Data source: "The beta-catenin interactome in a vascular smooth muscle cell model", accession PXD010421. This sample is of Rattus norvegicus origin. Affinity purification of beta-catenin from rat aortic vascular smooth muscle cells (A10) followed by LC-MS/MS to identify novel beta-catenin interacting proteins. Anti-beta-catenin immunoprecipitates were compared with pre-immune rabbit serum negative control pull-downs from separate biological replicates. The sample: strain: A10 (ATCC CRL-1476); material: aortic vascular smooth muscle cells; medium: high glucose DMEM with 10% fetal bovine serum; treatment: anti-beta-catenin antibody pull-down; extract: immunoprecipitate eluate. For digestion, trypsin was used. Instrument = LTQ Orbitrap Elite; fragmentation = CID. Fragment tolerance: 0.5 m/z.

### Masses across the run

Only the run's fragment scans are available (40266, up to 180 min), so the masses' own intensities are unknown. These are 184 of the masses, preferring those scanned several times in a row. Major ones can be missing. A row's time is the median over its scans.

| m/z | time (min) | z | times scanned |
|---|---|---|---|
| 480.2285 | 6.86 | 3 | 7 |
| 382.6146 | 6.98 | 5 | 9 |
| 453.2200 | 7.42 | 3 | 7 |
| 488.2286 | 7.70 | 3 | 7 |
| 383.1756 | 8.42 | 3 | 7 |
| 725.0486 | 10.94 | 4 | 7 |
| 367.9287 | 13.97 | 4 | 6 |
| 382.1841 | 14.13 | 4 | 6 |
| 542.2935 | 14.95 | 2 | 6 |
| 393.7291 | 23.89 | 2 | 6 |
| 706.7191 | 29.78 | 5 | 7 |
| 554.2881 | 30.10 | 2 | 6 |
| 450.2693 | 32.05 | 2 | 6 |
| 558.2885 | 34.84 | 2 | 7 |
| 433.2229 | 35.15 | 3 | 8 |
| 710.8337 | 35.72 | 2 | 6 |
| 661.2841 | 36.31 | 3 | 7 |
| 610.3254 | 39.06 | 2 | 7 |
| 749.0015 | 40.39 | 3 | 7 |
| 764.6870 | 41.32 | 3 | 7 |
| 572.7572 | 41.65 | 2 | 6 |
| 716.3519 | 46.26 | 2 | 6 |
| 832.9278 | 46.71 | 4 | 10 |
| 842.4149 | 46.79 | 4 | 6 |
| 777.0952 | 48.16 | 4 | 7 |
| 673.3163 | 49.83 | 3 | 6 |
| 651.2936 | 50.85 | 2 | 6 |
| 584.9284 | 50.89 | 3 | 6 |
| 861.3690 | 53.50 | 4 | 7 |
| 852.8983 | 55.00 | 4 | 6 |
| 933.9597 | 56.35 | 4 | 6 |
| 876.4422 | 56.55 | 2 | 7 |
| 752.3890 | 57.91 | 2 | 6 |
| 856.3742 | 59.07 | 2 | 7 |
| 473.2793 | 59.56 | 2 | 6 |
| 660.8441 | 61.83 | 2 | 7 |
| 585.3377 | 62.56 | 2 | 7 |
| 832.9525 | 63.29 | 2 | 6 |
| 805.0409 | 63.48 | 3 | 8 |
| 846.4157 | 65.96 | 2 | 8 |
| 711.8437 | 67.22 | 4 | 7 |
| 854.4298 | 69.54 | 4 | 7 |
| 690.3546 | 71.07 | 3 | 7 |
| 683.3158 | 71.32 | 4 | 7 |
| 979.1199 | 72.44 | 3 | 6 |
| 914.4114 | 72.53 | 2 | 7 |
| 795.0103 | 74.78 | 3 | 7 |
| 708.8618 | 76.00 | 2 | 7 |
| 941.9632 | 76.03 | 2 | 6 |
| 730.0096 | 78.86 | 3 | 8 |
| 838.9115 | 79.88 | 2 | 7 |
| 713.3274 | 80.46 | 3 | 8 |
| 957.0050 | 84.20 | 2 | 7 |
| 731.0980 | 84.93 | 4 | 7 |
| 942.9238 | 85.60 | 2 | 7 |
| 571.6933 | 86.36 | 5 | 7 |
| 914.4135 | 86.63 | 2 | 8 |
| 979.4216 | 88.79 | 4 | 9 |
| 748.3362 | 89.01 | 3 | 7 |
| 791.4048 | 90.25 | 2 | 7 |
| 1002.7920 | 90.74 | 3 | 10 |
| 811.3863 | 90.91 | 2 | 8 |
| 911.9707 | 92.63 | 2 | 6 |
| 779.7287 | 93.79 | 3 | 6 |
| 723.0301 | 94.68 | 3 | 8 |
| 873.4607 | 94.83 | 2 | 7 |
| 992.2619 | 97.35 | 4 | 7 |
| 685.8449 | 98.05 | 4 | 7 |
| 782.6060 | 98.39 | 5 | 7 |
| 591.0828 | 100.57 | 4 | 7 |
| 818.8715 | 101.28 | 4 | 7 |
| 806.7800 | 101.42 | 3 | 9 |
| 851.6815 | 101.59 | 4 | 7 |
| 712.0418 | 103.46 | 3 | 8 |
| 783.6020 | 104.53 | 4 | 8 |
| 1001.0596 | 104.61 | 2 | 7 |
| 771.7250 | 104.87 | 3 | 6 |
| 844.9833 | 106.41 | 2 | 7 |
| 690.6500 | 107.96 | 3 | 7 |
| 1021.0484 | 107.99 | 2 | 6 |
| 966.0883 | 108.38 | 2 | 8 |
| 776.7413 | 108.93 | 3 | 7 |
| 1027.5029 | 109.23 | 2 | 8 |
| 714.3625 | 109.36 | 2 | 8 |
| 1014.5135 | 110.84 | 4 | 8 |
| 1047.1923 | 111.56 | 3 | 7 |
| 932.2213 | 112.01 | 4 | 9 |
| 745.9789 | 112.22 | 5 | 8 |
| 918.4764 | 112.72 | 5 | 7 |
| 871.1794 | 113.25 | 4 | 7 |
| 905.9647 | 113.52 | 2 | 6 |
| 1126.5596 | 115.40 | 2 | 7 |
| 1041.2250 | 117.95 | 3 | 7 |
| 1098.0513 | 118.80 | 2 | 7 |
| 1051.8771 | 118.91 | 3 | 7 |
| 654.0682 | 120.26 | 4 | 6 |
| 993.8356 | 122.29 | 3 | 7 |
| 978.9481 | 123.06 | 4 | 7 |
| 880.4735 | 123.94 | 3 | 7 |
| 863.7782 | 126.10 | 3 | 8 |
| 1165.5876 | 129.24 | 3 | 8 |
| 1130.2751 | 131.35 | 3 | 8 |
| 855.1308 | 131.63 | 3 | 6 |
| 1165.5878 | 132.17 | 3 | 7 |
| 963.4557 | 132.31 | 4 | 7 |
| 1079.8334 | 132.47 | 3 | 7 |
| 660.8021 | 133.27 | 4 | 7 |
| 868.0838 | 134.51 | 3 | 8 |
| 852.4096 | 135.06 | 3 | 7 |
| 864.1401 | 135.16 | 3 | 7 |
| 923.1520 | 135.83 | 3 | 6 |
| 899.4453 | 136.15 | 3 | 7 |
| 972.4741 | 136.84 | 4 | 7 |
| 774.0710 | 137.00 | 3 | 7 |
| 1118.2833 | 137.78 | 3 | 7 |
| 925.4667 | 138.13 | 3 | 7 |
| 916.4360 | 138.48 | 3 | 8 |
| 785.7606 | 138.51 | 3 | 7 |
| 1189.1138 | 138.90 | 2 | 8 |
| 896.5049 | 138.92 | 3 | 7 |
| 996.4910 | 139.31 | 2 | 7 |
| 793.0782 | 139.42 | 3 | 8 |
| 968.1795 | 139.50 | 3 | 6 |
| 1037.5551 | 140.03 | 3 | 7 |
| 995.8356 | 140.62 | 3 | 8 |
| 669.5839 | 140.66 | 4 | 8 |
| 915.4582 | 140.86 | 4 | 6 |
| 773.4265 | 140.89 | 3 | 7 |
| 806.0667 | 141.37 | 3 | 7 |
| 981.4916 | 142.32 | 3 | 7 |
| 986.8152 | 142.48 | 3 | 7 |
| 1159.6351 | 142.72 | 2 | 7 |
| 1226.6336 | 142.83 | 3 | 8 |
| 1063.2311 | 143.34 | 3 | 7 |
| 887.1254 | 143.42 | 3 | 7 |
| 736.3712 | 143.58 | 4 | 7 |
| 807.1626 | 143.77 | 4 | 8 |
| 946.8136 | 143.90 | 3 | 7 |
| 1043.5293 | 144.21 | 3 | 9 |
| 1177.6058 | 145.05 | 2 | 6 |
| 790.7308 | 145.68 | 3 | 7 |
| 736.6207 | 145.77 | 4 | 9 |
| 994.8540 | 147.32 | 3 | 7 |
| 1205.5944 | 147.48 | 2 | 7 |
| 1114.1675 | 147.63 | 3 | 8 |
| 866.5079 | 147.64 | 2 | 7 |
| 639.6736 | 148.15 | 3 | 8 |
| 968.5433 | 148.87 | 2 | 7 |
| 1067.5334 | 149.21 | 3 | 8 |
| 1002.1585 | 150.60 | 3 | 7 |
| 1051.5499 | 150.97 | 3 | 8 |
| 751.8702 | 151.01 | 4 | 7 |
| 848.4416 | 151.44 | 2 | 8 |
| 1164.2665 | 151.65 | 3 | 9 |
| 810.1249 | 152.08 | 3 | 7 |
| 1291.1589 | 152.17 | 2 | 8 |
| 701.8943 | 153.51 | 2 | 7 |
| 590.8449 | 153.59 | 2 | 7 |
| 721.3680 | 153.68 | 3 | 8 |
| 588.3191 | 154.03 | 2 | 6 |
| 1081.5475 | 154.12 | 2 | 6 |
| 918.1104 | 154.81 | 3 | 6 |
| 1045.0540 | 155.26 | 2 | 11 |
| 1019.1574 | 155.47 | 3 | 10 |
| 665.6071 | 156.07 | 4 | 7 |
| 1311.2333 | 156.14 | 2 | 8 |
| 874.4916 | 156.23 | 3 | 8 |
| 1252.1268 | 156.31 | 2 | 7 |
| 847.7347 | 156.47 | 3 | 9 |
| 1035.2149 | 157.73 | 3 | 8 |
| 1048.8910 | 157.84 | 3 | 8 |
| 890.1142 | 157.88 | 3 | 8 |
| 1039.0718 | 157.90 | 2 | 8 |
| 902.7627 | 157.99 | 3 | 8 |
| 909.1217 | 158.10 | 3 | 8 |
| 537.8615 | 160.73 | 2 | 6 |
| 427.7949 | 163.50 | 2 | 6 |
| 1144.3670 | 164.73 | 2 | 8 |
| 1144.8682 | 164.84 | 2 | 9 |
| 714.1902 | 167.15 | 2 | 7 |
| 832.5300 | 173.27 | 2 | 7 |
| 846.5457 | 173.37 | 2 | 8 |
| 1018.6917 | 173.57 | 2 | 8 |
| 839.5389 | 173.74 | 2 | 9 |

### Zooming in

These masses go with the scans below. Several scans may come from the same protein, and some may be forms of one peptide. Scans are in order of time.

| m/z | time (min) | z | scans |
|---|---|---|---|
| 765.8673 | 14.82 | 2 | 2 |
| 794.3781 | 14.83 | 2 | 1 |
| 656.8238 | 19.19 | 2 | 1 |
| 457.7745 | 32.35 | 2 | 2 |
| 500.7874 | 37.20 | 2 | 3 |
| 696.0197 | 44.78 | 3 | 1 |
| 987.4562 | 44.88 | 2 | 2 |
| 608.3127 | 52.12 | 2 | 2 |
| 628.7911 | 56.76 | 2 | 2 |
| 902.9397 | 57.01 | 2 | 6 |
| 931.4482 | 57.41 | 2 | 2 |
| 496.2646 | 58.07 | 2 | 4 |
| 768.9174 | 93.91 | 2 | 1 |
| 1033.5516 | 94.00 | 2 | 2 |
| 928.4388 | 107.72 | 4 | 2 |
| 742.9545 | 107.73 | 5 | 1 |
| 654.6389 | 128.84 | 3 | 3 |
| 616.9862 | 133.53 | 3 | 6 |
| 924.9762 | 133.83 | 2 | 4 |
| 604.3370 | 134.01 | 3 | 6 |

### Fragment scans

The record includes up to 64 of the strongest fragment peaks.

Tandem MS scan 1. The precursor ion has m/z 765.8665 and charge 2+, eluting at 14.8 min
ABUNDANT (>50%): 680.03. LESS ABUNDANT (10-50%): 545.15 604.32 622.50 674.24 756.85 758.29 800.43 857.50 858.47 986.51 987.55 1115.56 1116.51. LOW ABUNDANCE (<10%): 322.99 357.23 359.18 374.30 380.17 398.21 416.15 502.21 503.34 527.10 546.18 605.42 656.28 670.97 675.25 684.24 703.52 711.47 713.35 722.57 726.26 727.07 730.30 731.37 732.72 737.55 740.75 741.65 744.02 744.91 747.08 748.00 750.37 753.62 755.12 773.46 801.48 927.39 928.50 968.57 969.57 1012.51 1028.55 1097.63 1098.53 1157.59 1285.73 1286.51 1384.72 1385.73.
Candidate: GDDKEEGPVTEQVK
Estimated confidence: confident
Fragment matches: y_3 = 374.30 | y_4 = 503.34 | y_5 = 604.32 | y_6 = 703.52 | y_7 = 800.43 | y_8 = 857.50 | y_9 = 986.51 | y_10 = 1115.56 | y_11++ = 622.50 | y_12++ = 680.03 | y_13++ = 737.55 | b_4 = 416.15 | b_5 = 545.15 | b_6 = 674.24 | b_7 = 731.37 | b_9 = 927.39 | b_10 = 1028.55 | b_11 = 1157.59 | b_13 = 1384.72 | y_3-NH3 = 357.23 | y_9-H2O = 968.57 | y_10-H2O = 1097.63 | y_12-H2O++ = 670.97 | b_4-H2O = 398.21 | b_5-H2O = 527.10 | b_6-H2O = 656.28 | b_7-H2O = 713.35 | parent-H2O++ = 756.85 | b_5 iso1 = 546.18 | y_5 iso1 = 605.42 | b_6 iso1 = 675.25 | y_7 iso1 = 801.48 | y_8 iso1 = 858.47 | b_9 iso1 = 928.50 | y_9 iso1 = 987.55 | y_10 iso1 = 1116.51 | b_13 iso1 = 1385.73

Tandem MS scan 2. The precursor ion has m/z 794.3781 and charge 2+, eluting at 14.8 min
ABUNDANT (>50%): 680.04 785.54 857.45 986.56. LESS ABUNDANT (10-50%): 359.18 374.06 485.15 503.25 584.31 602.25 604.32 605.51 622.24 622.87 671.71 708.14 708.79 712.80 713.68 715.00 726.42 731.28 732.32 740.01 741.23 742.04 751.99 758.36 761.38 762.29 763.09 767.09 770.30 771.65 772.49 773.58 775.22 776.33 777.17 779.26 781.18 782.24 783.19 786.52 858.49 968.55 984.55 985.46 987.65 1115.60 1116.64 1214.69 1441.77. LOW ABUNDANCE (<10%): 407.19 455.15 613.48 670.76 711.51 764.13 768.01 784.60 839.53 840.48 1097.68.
Relative to scan 1, the neutral mass is about 57.02 Da heavier. Recurring here: scan 1's y_4, y_5, y_8, y_9, y_10, y_11++ and y_12++. Moved by the same mass: scan 1's b_5 to 602.25, b_6 to 731.28, b_9 to 984.55, b_13 to 1441.77.
Candidate: (cam)-GDDKEEGPVTEQVK
Estimated confidence: likely
Also possible: GD(cam)DKEEGPVTEQVK - unlikely
The doubt is over which residue is modified.
Fragment matches, taking the likeliest candidate: y_4 = 503.25 | y_5 = 604.32 | y_8 = 857.45 | y_9 = 986.56 | y_10 = 1115.60 | y_11++ = 622.24 | y_12++ = 680.04 | b_5 = 602.25 | b_6 = 731.28 | b_9 = 984.55 | b_13 = 1441.77 | y_8-NH3 = 840.48 | y_9-H2O = 968.55 | b_4-H2O = 455.15 | b_5-H2O = 584.31 | b_7-H2O = 770.30 | parent-H2O++ = 785.54 | y_5 iso1 = 605.51 | b_6 iso1 = 732.32 | y_8 iso1 = 858.49 | b_9 iso1 = 985.46 | y_9 iso1 = 987.65 | y_10 iso1 = 1116.64

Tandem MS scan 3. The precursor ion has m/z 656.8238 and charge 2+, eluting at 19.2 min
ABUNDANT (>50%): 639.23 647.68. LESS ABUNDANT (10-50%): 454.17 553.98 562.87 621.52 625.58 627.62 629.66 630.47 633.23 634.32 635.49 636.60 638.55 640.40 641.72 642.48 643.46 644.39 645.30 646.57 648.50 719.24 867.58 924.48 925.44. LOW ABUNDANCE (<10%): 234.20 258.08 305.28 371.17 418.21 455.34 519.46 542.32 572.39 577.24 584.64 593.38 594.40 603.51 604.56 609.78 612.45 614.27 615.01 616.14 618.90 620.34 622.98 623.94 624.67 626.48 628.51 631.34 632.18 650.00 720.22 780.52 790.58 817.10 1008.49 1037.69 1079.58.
Candidate: STSLGSM(ox)SQLASK
Estimated confidence: confident
Fragment matches: y_2 = 234.20 | y_3 = 305.28 | y_6 = 633.23 | y_7 = 780.52 | y_8 = 867.58 | y_9 = 924.48 | y_10 = 1037.69 | y_10++ = 519.46 | y_11++ = 562.87 | b_10 = 1008.49 | b_11 = 1079.58 | y_11-H2O++ = 553.98 | y_12-H2O++ = 604.56 | b_3-H2O = 258.08 | b_4-H2O = 371.17 | parent-H2O++ = 647.68 | y_9 iso1 = 925.44

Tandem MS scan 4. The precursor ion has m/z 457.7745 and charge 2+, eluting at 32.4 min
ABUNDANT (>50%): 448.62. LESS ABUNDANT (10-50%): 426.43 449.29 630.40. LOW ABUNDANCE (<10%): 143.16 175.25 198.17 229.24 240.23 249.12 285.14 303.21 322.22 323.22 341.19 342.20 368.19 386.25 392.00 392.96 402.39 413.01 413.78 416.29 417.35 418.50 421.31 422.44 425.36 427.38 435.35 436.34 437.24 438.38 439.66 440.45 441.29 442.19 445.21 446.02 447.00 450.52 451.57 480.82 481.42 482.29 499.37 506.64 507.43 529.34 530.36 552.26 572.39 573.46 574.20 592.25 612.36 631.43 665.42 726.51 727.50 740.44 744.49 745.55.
Candidate: (cam)-KAELLQR
Estimated confidence: unlikely
Also possible: QASVIIQR - unlikely; AVLGIASQR - unlikely
Fragment matches, taking the likeliest candidate: y_1 = 175.25 | y_2 = 303.21 | y_3 = 416.29 | y_4 = 529.34 | b_3 = 386.25 | b_5 = 612.36 | y_2-H2O = 285.14 | b_2-NH3 = 240.23 | b_4-H2O = 481.42 | parent-H2O++ = 448.62 | y_3 iso1 = 417.35 | y_4 iso1 = 530.36

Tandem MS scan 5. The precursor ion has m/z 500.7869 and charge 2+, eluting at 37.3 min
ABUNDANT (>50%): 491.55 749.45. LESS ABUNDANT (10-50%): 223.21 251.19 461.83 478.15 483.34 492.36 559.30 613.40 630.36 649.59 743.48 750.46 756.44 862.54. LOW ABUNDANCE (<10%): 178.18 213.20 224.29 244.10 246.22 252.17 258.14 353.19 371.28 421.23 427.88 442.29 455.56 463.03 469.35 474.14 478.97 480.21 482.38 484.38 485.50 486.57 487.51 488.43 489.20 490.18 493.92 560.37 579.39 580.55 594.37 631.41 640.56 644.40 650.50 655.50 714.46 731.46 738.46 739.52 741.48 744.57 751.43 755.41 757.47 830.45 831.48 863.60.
Candidate: (cam)-LSLAPTDVK
Estimated confidence: probable
Also possible: HIGISFTPK at M+1 - unlikely
Another sequence also explains some of the peaks.
Fragment matches, taking the likeliest candidate: y_2 = 246.22 | y_5 = 559.30 | y_6 = 630.36 | y_7 = 743.48 | y_8 = 830.45 | b_2 = 258.14 | b_3 = 371.28 | b_4 = 442.29 | b_7 = 755.41 | y_6-NH3 = 613.40 | b_3-H2O = 353.19 | parent-H2O++ = 491.55 | y_5 iso1 = 560.37 | y_6 iso1 = 631.41 | y_7 iso1 = 744.57 | y_8 iso1 = 831.48

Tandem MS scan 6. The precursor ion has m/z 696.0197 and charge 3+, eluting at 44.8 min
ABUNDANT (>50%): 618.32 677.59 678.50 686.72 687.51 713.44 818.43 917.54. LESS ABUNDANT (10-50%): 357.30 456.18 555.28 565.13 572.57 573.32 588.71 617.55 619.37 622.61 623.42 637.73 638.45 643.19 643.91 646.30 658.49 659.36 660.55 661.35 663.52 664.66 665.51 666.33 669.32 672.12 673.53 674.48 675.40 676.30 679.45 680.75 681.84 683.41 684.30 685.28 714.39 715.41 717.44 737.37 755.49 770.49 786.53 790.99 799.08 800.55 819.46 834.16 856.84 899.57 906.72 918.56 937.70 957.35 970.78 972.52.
Candidate: no confident match

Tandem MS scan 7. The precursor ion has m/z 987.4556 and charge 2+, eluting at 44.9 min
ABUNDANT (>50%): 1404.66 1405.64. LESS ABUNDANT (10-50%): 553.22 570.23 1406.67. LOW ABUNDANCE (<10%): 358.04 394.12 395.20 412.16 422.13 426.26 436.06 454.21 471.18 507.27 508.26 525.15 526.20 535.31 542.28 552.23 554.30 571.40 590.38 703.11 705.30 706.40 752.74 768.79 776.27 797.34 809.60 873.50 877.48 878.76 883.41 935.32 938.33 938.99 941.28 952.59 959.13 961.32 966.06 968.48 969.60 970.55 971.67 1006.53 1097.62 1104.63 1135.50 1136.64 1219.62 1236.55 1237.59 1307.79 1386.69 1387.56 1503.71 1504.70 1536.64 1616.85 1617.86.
Candidate: NAGDLVPATEETADAESGAR
Estimated confidence: confident
Fragment matches: y_6 = 590.38 | y_7 = 705.30 | y_8 = 776.27 | y_9 = 877.48 | y_10 = 1006.53 | y_11 = 1135.50 | y_12 = 1236.55 | y_14 = 1404.66 | y_15 = 1503.71 | b_5 = 471.18 | b_6 = 570.23 | b_10 = 968.48 | y_12-NH3 = 1219.62 | y_14-H2O = 1386.69 | b_5-NH3 = 454.21 | b_6-H2O = 552.23 | b_6-NH3 = 553.22 | a_6 = 542.28 | b_6-NH3 iso1 = 554.30 | b_6 iso1 = 571.40 | y_7 iso1 = 706.40 | y_11 iso1 = 1136.64 | y_12 iso1 = 1237.59 | y_14 iso1 = 1405.64 | y_15 iso1 = 1504.70

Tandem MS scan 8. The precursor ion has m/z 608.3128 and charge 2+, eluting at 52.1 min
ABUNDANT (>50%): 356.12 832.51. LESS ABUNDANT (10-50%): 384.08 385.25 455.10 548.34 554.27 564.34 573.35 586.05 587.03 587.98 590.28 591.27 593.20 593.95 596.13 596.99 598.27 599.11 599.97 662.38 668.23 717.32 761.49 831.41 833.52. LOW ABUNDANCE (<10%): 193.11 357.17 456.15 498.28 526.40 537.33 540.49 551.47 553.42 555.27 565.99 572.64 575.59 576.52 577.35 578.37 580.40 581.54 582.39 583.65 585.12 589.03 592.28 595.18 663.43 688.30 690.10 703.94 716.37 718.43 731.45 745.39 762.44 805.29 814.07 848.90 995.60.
Candidate: (cam)-YYAVNYPLR
Estimated confidence: probable
Fragment matches: y_3 = 385.25 | y_4 = 548.34 | y_5 = 662.38 | y_6 = 761.49 | y_7 = 832.51 | y_8 = 995.60 | y_8++ = 498.28 | b_2 = 384.08 | b_3 = 455.10 | b_4 = 554.27 | b_5 = 668.23 | b_6 = 831.41 | a_1 = 193.11 | a_2 = 356.12 | parent-H2O++ = 599.11 | b_3 iso1 = 456.15 | b_4 iso1 = 555.27 | y_5 iso1 = 663.43 | y_6 iso1 = 762.44 | y_7 iso1 = 833.52

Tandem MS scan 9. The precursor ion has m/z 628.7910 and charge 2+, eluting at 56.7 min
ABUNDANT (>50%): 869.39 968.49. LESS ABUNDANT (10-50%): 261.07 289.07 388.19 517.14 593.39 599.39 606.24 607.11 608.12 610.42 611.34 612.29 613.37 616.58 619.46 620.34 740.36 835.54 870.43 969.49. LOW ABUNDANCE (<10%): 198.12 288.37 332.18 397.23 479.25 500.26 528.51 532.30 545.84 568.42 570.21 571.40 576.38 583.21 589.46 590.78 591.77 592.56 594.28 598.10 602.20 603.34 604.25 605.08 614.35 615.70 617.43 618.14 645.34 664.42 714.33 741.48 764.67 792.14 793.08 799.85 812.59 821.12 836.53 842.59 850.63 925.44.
Candidate: no reliable match

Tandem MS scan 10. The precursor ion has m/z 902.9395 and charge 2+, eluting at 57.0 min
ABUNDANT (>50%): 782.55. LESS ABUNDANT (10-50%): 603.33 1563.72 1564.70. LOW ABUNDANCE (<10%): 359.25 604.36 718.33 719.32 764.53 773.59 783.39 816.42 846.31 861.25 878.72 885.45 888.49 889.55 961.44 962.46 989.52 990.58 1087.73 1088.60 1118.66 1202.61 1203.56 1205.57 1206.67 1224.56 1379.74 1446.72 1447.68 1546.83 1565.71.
Candidate: LQPSSSSETGLDPFPSR
Estimated confidence: confident
Fragment matches: y_3 = 359.25 | y_5 = 603.33 | y_6 = 718.33 | y_8 = 888.49 | y_9 = 989.52 | y_11 = 1205.57 | y_15 = 1563.72 | y_15++ = 782.55 | b_8 = 816.42 | b_11 = 1087.73 | b_12 = 1202.61 | b_14 = 1446.72 | y_15-H2O++ = 773.59 | y_5 iso1 = 604.36 | y_6 iso1 = 719.32 | y_8 iso1 = 889.55 | y_9 iso1 = 990.58 | b_11 iso1 = 1088.60 | b_12 iso1 = 1203.56 | y_11 iso1 = 1206.67 | b_14 iso1 = 1447.68 | y_15 iso1 = 1564.70

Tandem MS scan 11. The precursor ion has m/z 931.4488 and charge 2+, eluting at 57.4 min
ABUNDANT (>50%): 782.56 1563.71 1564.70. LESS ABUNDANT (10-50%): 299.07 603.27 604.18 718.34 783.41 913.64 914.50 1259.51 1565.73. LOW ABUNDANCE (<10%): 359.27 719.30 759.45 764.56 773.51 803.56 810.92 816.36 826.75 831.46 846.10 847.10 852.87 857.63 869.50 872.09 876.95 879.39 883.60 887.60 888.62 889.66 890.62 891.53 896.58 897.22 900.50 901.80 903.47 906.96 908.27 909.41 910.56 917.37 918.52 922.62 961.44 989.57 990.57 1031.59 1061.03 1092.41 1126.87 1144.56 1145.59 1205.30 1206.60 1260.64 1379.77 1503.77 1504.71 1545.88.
Against scan 10, this peptide measures about 57.02 Da heavier. The peaks in common include that scan's y_3, y_5, y_6, y_8, y_9, y_11, y_15 and y_15++. Shifted by that mass: that scan's b_11 to 1144.56, b_12 to 1259.51, b_14 to 1503.77.
Candidate: (cam)-LQPSSSSETGLDPFPSR
Estimated confidence: probable
Fragment matches: y_3 = 359.27 | y_5 = 603.27 | y_6 = 718.34 | y_7 = 831.46 | y_8 = 888.62 | y_9 = 989.57 | y_11 = 1205.30 | y_13 = 1379.77 | y_15 = 1563.71 | y_15++ = 782.56 | b_2 = 299.07 | b_10 = 1031.59 | b_11 = 1144.56 | b_12 = 1259.51 | b_14 = 1503.77 | parent-H2O++ = 922.62 | y_5 iso1 = 604.18 | y_6 iso1 = 719.30 | b_11 iso1 = 1145.59 | b_12 iso1 = 1260.64 | b_14 iso1 = 1504.71 | y_15 iso1 = 1564.70

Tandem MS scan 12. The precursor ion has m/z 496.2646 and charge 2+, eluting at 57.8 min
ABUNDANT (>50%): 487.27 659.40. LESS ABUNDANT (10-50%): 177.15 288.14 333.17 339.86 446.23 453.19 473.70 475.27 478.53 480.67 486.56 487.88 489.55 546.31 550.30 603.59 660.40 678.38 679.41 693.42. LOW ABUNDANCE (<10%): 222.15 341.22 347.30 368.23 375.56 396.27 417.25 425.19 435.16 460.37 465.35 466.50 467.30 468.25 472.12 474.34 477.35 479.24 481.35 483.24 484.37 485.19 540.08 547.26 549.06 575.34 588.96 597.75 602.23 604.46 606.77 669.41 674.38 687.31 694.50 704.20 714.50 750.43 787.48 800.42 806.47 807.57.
Candidate: (cam)-FQLEELR
Estimated confidence: probable
Fragment matches: y_2 = 288.14 | y_3 = 417.25 | y_4 = 546.31 | y_5 = 659.40 | y_6 = 787.48 | b_2 = 333.17 | b_3 = 446.23 | b_4 = 575.34 | b_5-NH3 = 687.31 | b_6-NH3 = 800.42 | a_1 = 177.15 | parent-H2O++ = 487.27 | y_5 iso1 = 660.40

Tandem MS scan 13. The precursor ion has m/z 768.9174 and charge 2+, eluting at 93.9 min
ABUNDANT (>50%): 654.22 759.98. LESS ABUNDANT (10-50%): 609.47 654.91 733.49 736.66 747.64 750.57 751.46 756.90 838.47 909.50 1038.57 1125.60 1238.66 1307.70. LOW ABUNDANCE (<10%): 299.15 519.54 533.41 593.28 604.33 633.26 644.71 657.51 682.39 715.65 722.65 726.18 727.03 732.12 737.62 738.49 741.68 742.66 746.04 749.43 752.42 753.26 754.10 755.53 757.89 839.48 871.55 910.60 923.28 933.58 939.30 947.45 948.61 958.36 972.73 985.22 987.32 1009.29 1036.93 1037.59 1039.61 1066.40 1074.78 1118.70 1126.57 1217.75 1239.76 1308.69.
Candidate: QGLLSEASFASLVSK
Estimated confidence: confident
Fragment matches: y_5 = 533.41 | y_6 = 604.33 | y_7 = 751.46 | y_8 = 838.47 | y_9 = 909.50 | y_10 = 1038.57 | y_11 = 1125.60 | y_12 = 1238.66 | b_3 = 299.15 | b_9 = 933.58 | y_7-H2O = 733.49 | b_7-NH3 = 682.39 | parent-H2O++ = 759.98 | y_7 iso1 = 752.42 | y_8 iso1 = 839.48 | y_9 iso1 = 910.60 | y_10 iso1 = 1039.61 | y_11 iso1 = 1126.57 | y_12 iso1 = 1239.76

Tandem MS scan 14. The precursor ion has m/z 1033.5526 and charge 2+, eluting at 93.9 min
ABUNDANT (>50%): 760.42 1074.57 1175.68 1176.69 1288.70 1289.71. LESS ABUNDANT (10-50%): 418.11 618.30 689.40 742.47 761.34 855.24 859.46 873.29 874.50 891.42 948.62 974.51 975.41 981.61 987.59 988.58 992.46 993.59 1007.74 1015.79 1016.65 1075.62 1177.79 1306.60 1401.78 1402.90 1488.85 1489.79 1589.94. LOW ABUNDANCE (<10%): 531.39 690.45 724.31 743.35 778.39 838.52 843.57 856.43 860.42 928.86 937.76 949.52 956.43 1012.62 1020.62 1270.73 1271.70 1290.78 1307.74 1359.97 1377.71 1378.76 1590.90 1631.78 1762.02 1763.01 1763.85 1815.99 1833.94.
Candidate: SSSTNTSLLTSQVAASLLASK
Estimated confidence: confident
Fragment matches: y_4 = 418.11 | y_5 = 531.39 | y_6 = 618.30 | y_7 = 689.40 | y_8 = 760.42 | y_9 = 859.46 | y_10 = 987.59 | y_11 = 1074.57 | y_12 = 1175.68 | y_13 = 1288.70 | y_14 = 1401.78 | y_15 = 1488.85 | y_16 = 1589.94 | b_8 = 778.39 | b_9 = 891.42 | b_10 = 992.46 | b_13 = 1306.60 | b_14 = 1377.71 | b_18 = 1762.02 | y_8-H2O = 742.47 | y_13-H2O = 1270.73 | y_13-NH3 = 1271.70 | y_17-H2O++ = 843.57 | b_9-H2O = 873.29 | b_10-H2O = 974.51 | b_17-NH3 = 1631.78 | b_19-NH3 = 1815.99 | y_7 iso1 = 690.45 | y_9 iso1 = 860.42 | y_10 iso1 = 988.58 | y_11 iso1 = 1075.62 | y_12 iso1 = 1176.69 | y_13 iso1 = 1289.71 | b_13 iso1 = 1307.74 | b_14 iso1 = 1378.76 | y_14 iso1 = 1402.90 | y_15 iso1 = 1489.79 | y_16 iso1 = 1590.90 | b_18 iso1 = 1763.01

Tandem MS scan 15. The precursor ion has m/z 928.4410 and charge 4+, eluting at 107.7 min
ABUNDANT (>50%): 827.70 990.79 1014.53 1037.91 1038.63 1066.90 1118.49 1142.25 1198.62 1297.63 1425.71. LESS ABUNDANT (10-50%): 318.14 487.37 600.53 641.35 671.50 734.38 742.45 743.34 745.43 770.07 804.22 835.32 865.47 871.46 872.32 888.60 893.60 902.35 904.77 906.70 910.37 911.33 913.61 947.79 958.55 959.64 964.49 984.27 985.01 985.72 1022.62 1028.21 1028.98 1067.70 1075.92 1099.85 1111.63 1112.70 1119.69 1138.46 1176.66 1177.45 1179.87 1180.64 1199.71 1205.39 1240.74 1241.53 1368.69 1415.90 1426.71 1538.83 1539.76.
Candidate: LADDVDLEQVANETHGHVGADLAALC(cam)SEAALQAIR plus a calcium ion in place of two protons (+37.947 Da), site not determined
Estimated confidence: probable
Fragment matches: y_4 = 487.37 | y_5 = 600.53 | y_6 = 671.50 | y_9 = 958.55 | y_10 = 1118.49 | y_30+++ = 1066.90 | y_33+++ = 1176.66 | b_23++ = 1205.39 | b_24++ = 1240.74 | b_24+++ = 827.70 | b_25+++ = 865.47 | b_29+++ = 1014.53 | b_30+++ = 1037.91 | b_31+++ = 1075.92 | b_33+++ = 1142.25 | b_34+++ = 1179.87 | y_7 or b_7 = 742.45 | y_8 or b_8 = 871.46 | y_27+++ or b_27+++ = 947.79 | y_28+++ or b_28+++ = 990.79 | y_21++ or y_31+++ = 1099.85 | y_9 iso1 = 959.64

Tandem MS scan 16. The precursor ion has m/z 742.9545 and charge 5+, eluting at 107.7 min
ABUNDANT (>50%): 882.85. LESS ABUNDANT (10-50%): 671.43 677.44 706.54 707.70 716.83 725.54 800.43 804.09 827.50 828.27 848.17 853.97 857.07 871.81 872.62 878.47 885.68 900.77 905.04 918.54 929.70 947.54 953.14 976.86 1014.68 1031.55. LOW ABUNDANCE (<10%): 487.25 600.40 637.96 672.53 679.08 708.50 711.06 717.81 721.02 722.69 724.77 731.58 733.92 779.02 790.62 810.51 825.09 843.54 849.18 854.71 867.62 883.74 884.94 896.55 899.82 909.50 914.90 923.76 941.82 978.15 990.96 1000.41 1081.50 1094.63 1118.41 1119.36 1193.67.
Candidate: LADDVDLEQVANETHGHVGADLAALC(cam)SEAALQAIR, carrying a calcium ion in place of two protons (+37.947 Da) at an undetermined site
Estimated confidence: possible
Fragment matches: y_8 = 871.81 | y_23+++ = 810.51 | y_8-NH3 = 854.71 | y_8 iso1 = 872.62

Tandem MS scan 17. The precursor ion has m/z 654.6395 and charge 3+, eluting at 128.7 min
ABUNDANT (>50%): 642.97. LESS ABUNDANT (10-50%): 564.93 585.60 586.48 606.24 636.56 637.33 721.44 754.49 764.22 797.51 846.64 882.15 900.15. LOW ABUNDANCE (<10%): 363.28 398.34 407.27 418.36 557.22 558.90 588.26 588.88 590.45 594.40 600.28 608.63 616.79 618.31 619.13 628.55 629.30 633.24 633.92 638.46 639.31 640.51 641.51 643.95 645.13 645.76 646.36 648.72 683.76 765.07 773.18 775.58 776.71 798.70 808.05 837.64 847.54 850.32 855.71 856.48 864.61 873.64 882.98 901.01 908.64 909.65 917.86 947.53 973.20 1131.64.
Candidate: QAAPC(cam)VLFFDELDSIAK with a calcium ion in place of two protons (+37.947 Da) (unlocalised)
Estimated confidence: unlikely
Fragment matches: y_4 = 418.36 | y_14++ = 846.64 | y_15++ = 882.15 | b_13-H2O++ or b_13-NH3++ = 764.22 | b_16++ or y_16-H2O++ = 908.64

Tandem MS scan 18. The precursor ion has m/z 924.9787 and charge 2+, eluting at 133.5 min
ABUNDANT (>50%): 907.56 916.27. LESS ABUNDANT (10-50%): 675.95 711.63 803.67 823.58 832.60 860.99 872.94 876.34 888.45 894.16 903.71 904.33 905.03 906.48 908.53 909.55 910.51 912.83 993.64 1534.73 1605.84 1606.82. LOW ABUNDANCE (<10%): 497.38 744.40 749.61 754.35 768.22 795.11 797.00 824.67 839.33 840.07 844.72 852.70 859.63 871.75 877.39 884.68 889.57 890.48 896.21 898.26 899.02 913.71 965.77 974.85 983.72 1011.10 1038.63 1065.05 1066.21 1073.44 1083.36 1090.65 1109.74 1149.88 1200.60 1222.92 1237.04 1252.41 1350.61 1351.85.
Candidate: NAPAIIFIDELDAIAPK with a potassium ion in place of a proton (+37.956 Da) (unlocalised)
Estimated confidence: possible
Fragment matches: y_15++ = 832.60 | b_12 = 1350.61 | b_14 = 1534.73 | b_15 = 1605.84 | y_8-H2O = 876.34 | b_8-NH3 or y_15-H2O++ = 823.58 | parent-H2O++ = 916.27 | b_15 iso1 = 1606.82

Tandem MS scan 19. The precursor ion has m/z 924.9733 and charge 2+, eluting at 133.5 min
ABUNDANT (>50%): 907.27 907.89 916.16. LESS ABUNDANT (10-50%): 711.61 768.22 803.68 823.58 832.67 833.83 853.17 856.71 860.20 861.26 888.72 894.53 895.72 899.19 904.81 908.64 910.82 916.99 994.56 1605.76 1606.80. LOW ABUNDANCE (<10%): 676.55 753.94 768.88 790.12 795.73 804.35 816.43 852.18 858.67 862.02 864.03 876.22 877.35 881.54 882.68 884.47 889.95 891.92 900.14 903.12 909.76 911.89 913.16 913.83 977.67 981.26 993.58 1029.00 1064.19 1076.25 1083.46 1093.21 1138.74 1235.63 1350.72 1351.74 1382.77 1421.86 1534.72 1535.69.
Candidate: NAPAIIFIDELDAIAPK with a calcium ion in place of two protons (+37.947 Da); the site is not settled
Estimated confidence: probable
Fragment matches: y_8 = 894.53 | y_12 = 1382.77 | y_15++ = 832.67 | b_11 = 1235.63 | b_12 = 1350.72 | b_13 = 1421.86 | b_14 = 1534.72 | b_15 = 1605.76 | y_8-NH3 = 877.35 | b_8-NH3 or y_15-H2O++ = 823.58 | parent-H2O++ = 916.16 | b_14 iso1 = 1535.69 | b_15 iso1 = 1606.80

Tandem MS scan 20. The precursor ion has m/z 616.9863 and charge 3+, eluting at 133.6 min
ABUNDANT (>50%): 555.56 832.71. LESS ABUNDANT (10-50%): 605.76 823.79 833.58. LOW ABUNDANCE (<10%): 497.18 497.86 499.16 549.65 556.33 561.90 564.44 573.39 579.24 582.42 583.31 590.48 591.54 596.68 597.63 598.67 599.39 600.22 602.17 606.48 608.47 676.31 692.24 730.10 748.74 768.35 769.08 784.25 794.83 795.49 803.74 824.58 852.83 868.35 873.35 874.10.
Candidate: no peptide assigned

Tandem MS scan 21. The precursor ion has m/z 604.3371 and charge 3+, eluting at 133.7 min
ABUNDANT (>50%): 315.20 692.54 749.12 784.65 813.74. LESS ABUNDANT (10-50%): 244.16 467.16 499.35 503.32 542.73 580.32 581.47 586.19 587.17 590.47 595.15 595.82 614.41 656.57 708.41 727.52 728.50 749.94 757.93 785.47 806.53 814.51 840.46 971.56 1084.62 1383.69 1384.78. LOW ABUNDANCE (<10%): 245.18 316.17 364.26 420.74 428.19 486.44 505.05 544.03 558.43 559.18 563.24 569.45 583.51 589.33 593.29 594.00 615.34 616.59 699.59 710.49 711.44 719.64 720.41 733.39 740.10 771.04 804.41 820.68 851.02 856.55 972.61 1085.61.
Against scan 19, this peptide measures about 37.94 Da lighter. Shifted by that mass, divided by the ion's charge: scan 19's b_13 to 1383.69, y_8 to 856.55, y_15++ to 813.74.
Candidate: NAPAIIFIDELDAIAPK
Estimated confidence: confident
Fragment matches: y_2 = 244.16 | y_3 = 315.20 | y_4 = 428.19 | y_5 = 499.35 | y_6 = 614.41 | y_8 = 856.55 | y_9 = 971.56 | y_9++ = 486.44 | y_11++ = 616.59 | y_15++ = 813.74 | b_5 = 467.16 | b_6 = 580.32 | b_8 = 840.46 | b_8++ = 420.74 | b_13 = 1383.69 | b_13++ = 692.54 | b_14++ = 749.12 | b_15++ = 784.65 | y_15-H2O++ = 804.41 | b_6-NH3 = 563.24 | b_11-H2O++ = 590.47 | b_14-H2O++ = 740.10 | y_10++ or b_10++ = 542.73 | y_7 or b_7 = 727.52 | y_10 or b_10 = 1084.62 | b_6 iso1 = 581.47 | y_6 iso1 = 615.34 | y_9 iso1 = 972.61 | b_13 iso1 = 1384.78

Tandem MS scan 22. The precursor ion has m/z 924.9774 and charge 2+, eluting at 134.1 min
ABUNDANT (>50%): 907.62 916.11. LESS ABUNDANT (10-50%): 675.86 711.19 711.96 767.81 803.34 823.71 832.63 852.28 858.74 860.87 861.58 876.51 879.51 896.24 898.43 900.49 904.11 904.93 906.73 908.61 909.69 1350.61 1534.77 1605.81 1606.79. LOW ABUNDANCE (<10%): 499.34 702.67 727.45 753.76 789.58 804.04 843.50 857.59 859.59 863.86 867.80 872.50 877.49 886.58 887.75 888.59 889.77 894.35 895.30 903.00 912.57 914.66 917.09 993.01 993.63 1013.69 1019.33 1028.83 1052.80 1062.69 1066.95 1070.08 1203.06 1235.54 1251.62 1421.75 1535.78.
Relative to scan 21, this peptide measures about 37.95 Da heavier. The peaks in common include that scan's y_5. Moved by the same mass, divided by the ion's charge: scan 21's b_13 to 1421.75, y_15++ to 832.63.
Candidate: NAPAIIFIDELDAIAPK, carrying a potassium ion in place of a proton (+37.956 Da) at an undetermined site
Estimated confidence: probable
Fragment matches: y_5 = 499.34 | y_15++ = 832.63 | b_9 = 993.63 | b_11 = 1235.54 | b_12 = 1350.61 | b_13 = 1421.75 | b_14 = 1534.77 | b_15 = 1605.81 | y_11-H2O = 1251.62 | y_7 or b_7 = 727.45 | parent-H2O++ = 916.11 | b_14 iso1 = 1535.78 | b_15 iso1 = 1606.79

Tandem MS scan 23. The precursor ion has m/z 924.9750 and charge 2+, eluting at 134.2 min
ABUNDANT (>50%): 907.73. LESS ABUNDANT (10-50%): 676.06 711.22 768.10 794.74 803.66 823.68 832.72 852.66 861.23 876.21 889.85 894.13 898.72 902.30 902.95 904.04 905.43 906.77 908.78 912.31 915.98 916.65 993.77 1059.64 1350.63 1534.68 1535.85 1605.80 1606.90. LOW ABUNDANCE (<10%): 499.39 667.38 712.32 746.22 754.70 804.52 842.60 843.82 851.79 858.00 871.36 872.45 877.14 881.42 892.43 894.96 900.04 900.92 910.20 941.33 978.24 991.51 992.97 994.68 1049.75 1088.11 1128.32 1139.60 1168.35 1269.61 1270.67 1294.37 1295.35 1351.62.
Candidate: NAPAIIFIDELDAIAPK, carrying a calcium ion in place of two protons (+37.947 Da) at an undetermined site
Estimated confidence: unlikely
Fragment matches: y_5 = 499.39 | y_11 = 1269.61 | y_15++ = 832.72 | b_12 = 1350.63 | b_14 = 1534.68 | b_15 = 1605.80 | y_9-H2O = 991.51 | parent-H2O++ = 915.98 | y_11 iso1 = 1270.67 | b_12 iso1 = 1351.62 | b_14 iso1 = 1535.85 | b_15 iso1 = 1606.90

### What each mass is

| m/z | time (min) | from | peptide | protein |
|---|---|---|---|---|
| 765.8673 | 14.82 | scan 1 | GDDKEEGPVTEQVK | Atxn2l |
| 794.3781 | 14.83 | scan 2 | (cam)-GDDKEEGPVTEQVK (uncertain) | Atxn2l, if the peptide is right |
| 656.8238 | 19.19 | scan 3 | STSLGSM(ox)SQLASK | Cdkn2aip |
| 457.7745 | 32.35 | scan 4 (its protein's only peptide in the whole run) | (cam)-KAELLQR (only a guess) | Bsn (or a close relative), if the peptide is right (rests on one peptide) |
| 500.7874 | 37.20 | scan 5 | (cam)-LSLAPTDVK | Atxn2l |
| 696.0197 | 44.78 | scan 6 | no label | - |
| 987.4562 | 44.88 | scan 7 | NAGDLVPATEETADAESGAR | Cdkn2aip |
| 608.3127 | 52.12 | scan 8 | (cam)-YYAVNYPLR | Hdac1 |
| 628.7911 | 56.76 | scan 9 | no label | - |
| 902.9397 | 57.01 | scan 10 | LQPSSSSETGLDPFPSR | Atxn2l |
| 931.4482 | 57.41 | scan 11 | (cam)-LQPSSSSETGLDPFPSR | Atxn2l |
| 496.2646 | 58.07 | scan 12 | (cam)-FQLEELR | Atxn2l |
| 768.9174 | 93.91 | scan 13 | QGLLSEASFASLVSK | Med24 |
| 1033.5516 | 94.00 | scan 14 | SSSTNTSLLTSQVAASLLASK | Cdkn2aip |
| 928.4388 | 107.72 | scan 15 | LADDVDLEQVANETHGHVGADLAALC(cam)SEAALQAIR with a calcium ion in place of two protons (+37.947 Da); the site is not settled | Vcp |
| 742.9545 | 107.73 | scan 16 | LADDVDLEQVANETHGHVGADLAALC(cam)SEAALQAIR plus a calcium ion in place of two protons (+37.947 Da), site not determined (only a guess) | Vcp, if the peptide is right |
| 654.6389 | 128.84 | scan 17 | QAAPC(cam)VLFFDELDSIAK plus a calcium ion in place of two protons (+37.947 Da), site not determined (only a guess) | Vcp, if the peptide is right |
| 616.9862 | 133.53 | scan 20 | no label | - |
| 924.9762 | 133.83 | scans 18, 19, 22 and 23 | NAPAIIFIDELDAIAPK plus a potassium ion in place of a proton (+37.956 Da), site not determined | Vcp |
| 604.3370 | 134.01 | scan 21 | NAPAIIFIDELDAIAPK | Vcp |

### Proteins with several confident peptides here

- Scans 1, 5, 10, 11 and 12: 4 peptides of Ataxin 2-like (Atxn2l, A0A8J8XYP8). These scans cover residues 502-510, 543-549, 557-573 and 645-658 of its 1080 residues. Scan 2 may belong here too.
- Scans 3, 7 and 14: 3 peptides of CDKN2A-interacting protein (Cdkn2aip, Q5U2X0). These scans cover residues 42-61, 343-363 and 376-388 of its 570 residues.
- Scans 15, 19, 21 and 22: 2 peptides of Transitional endoplasmic reticulum ATPase (Vcp, P46462). These scans cover residues 296-312 and 390-424 of its 806 residues. Scans 16, 17, 18 and 23 may belong here too.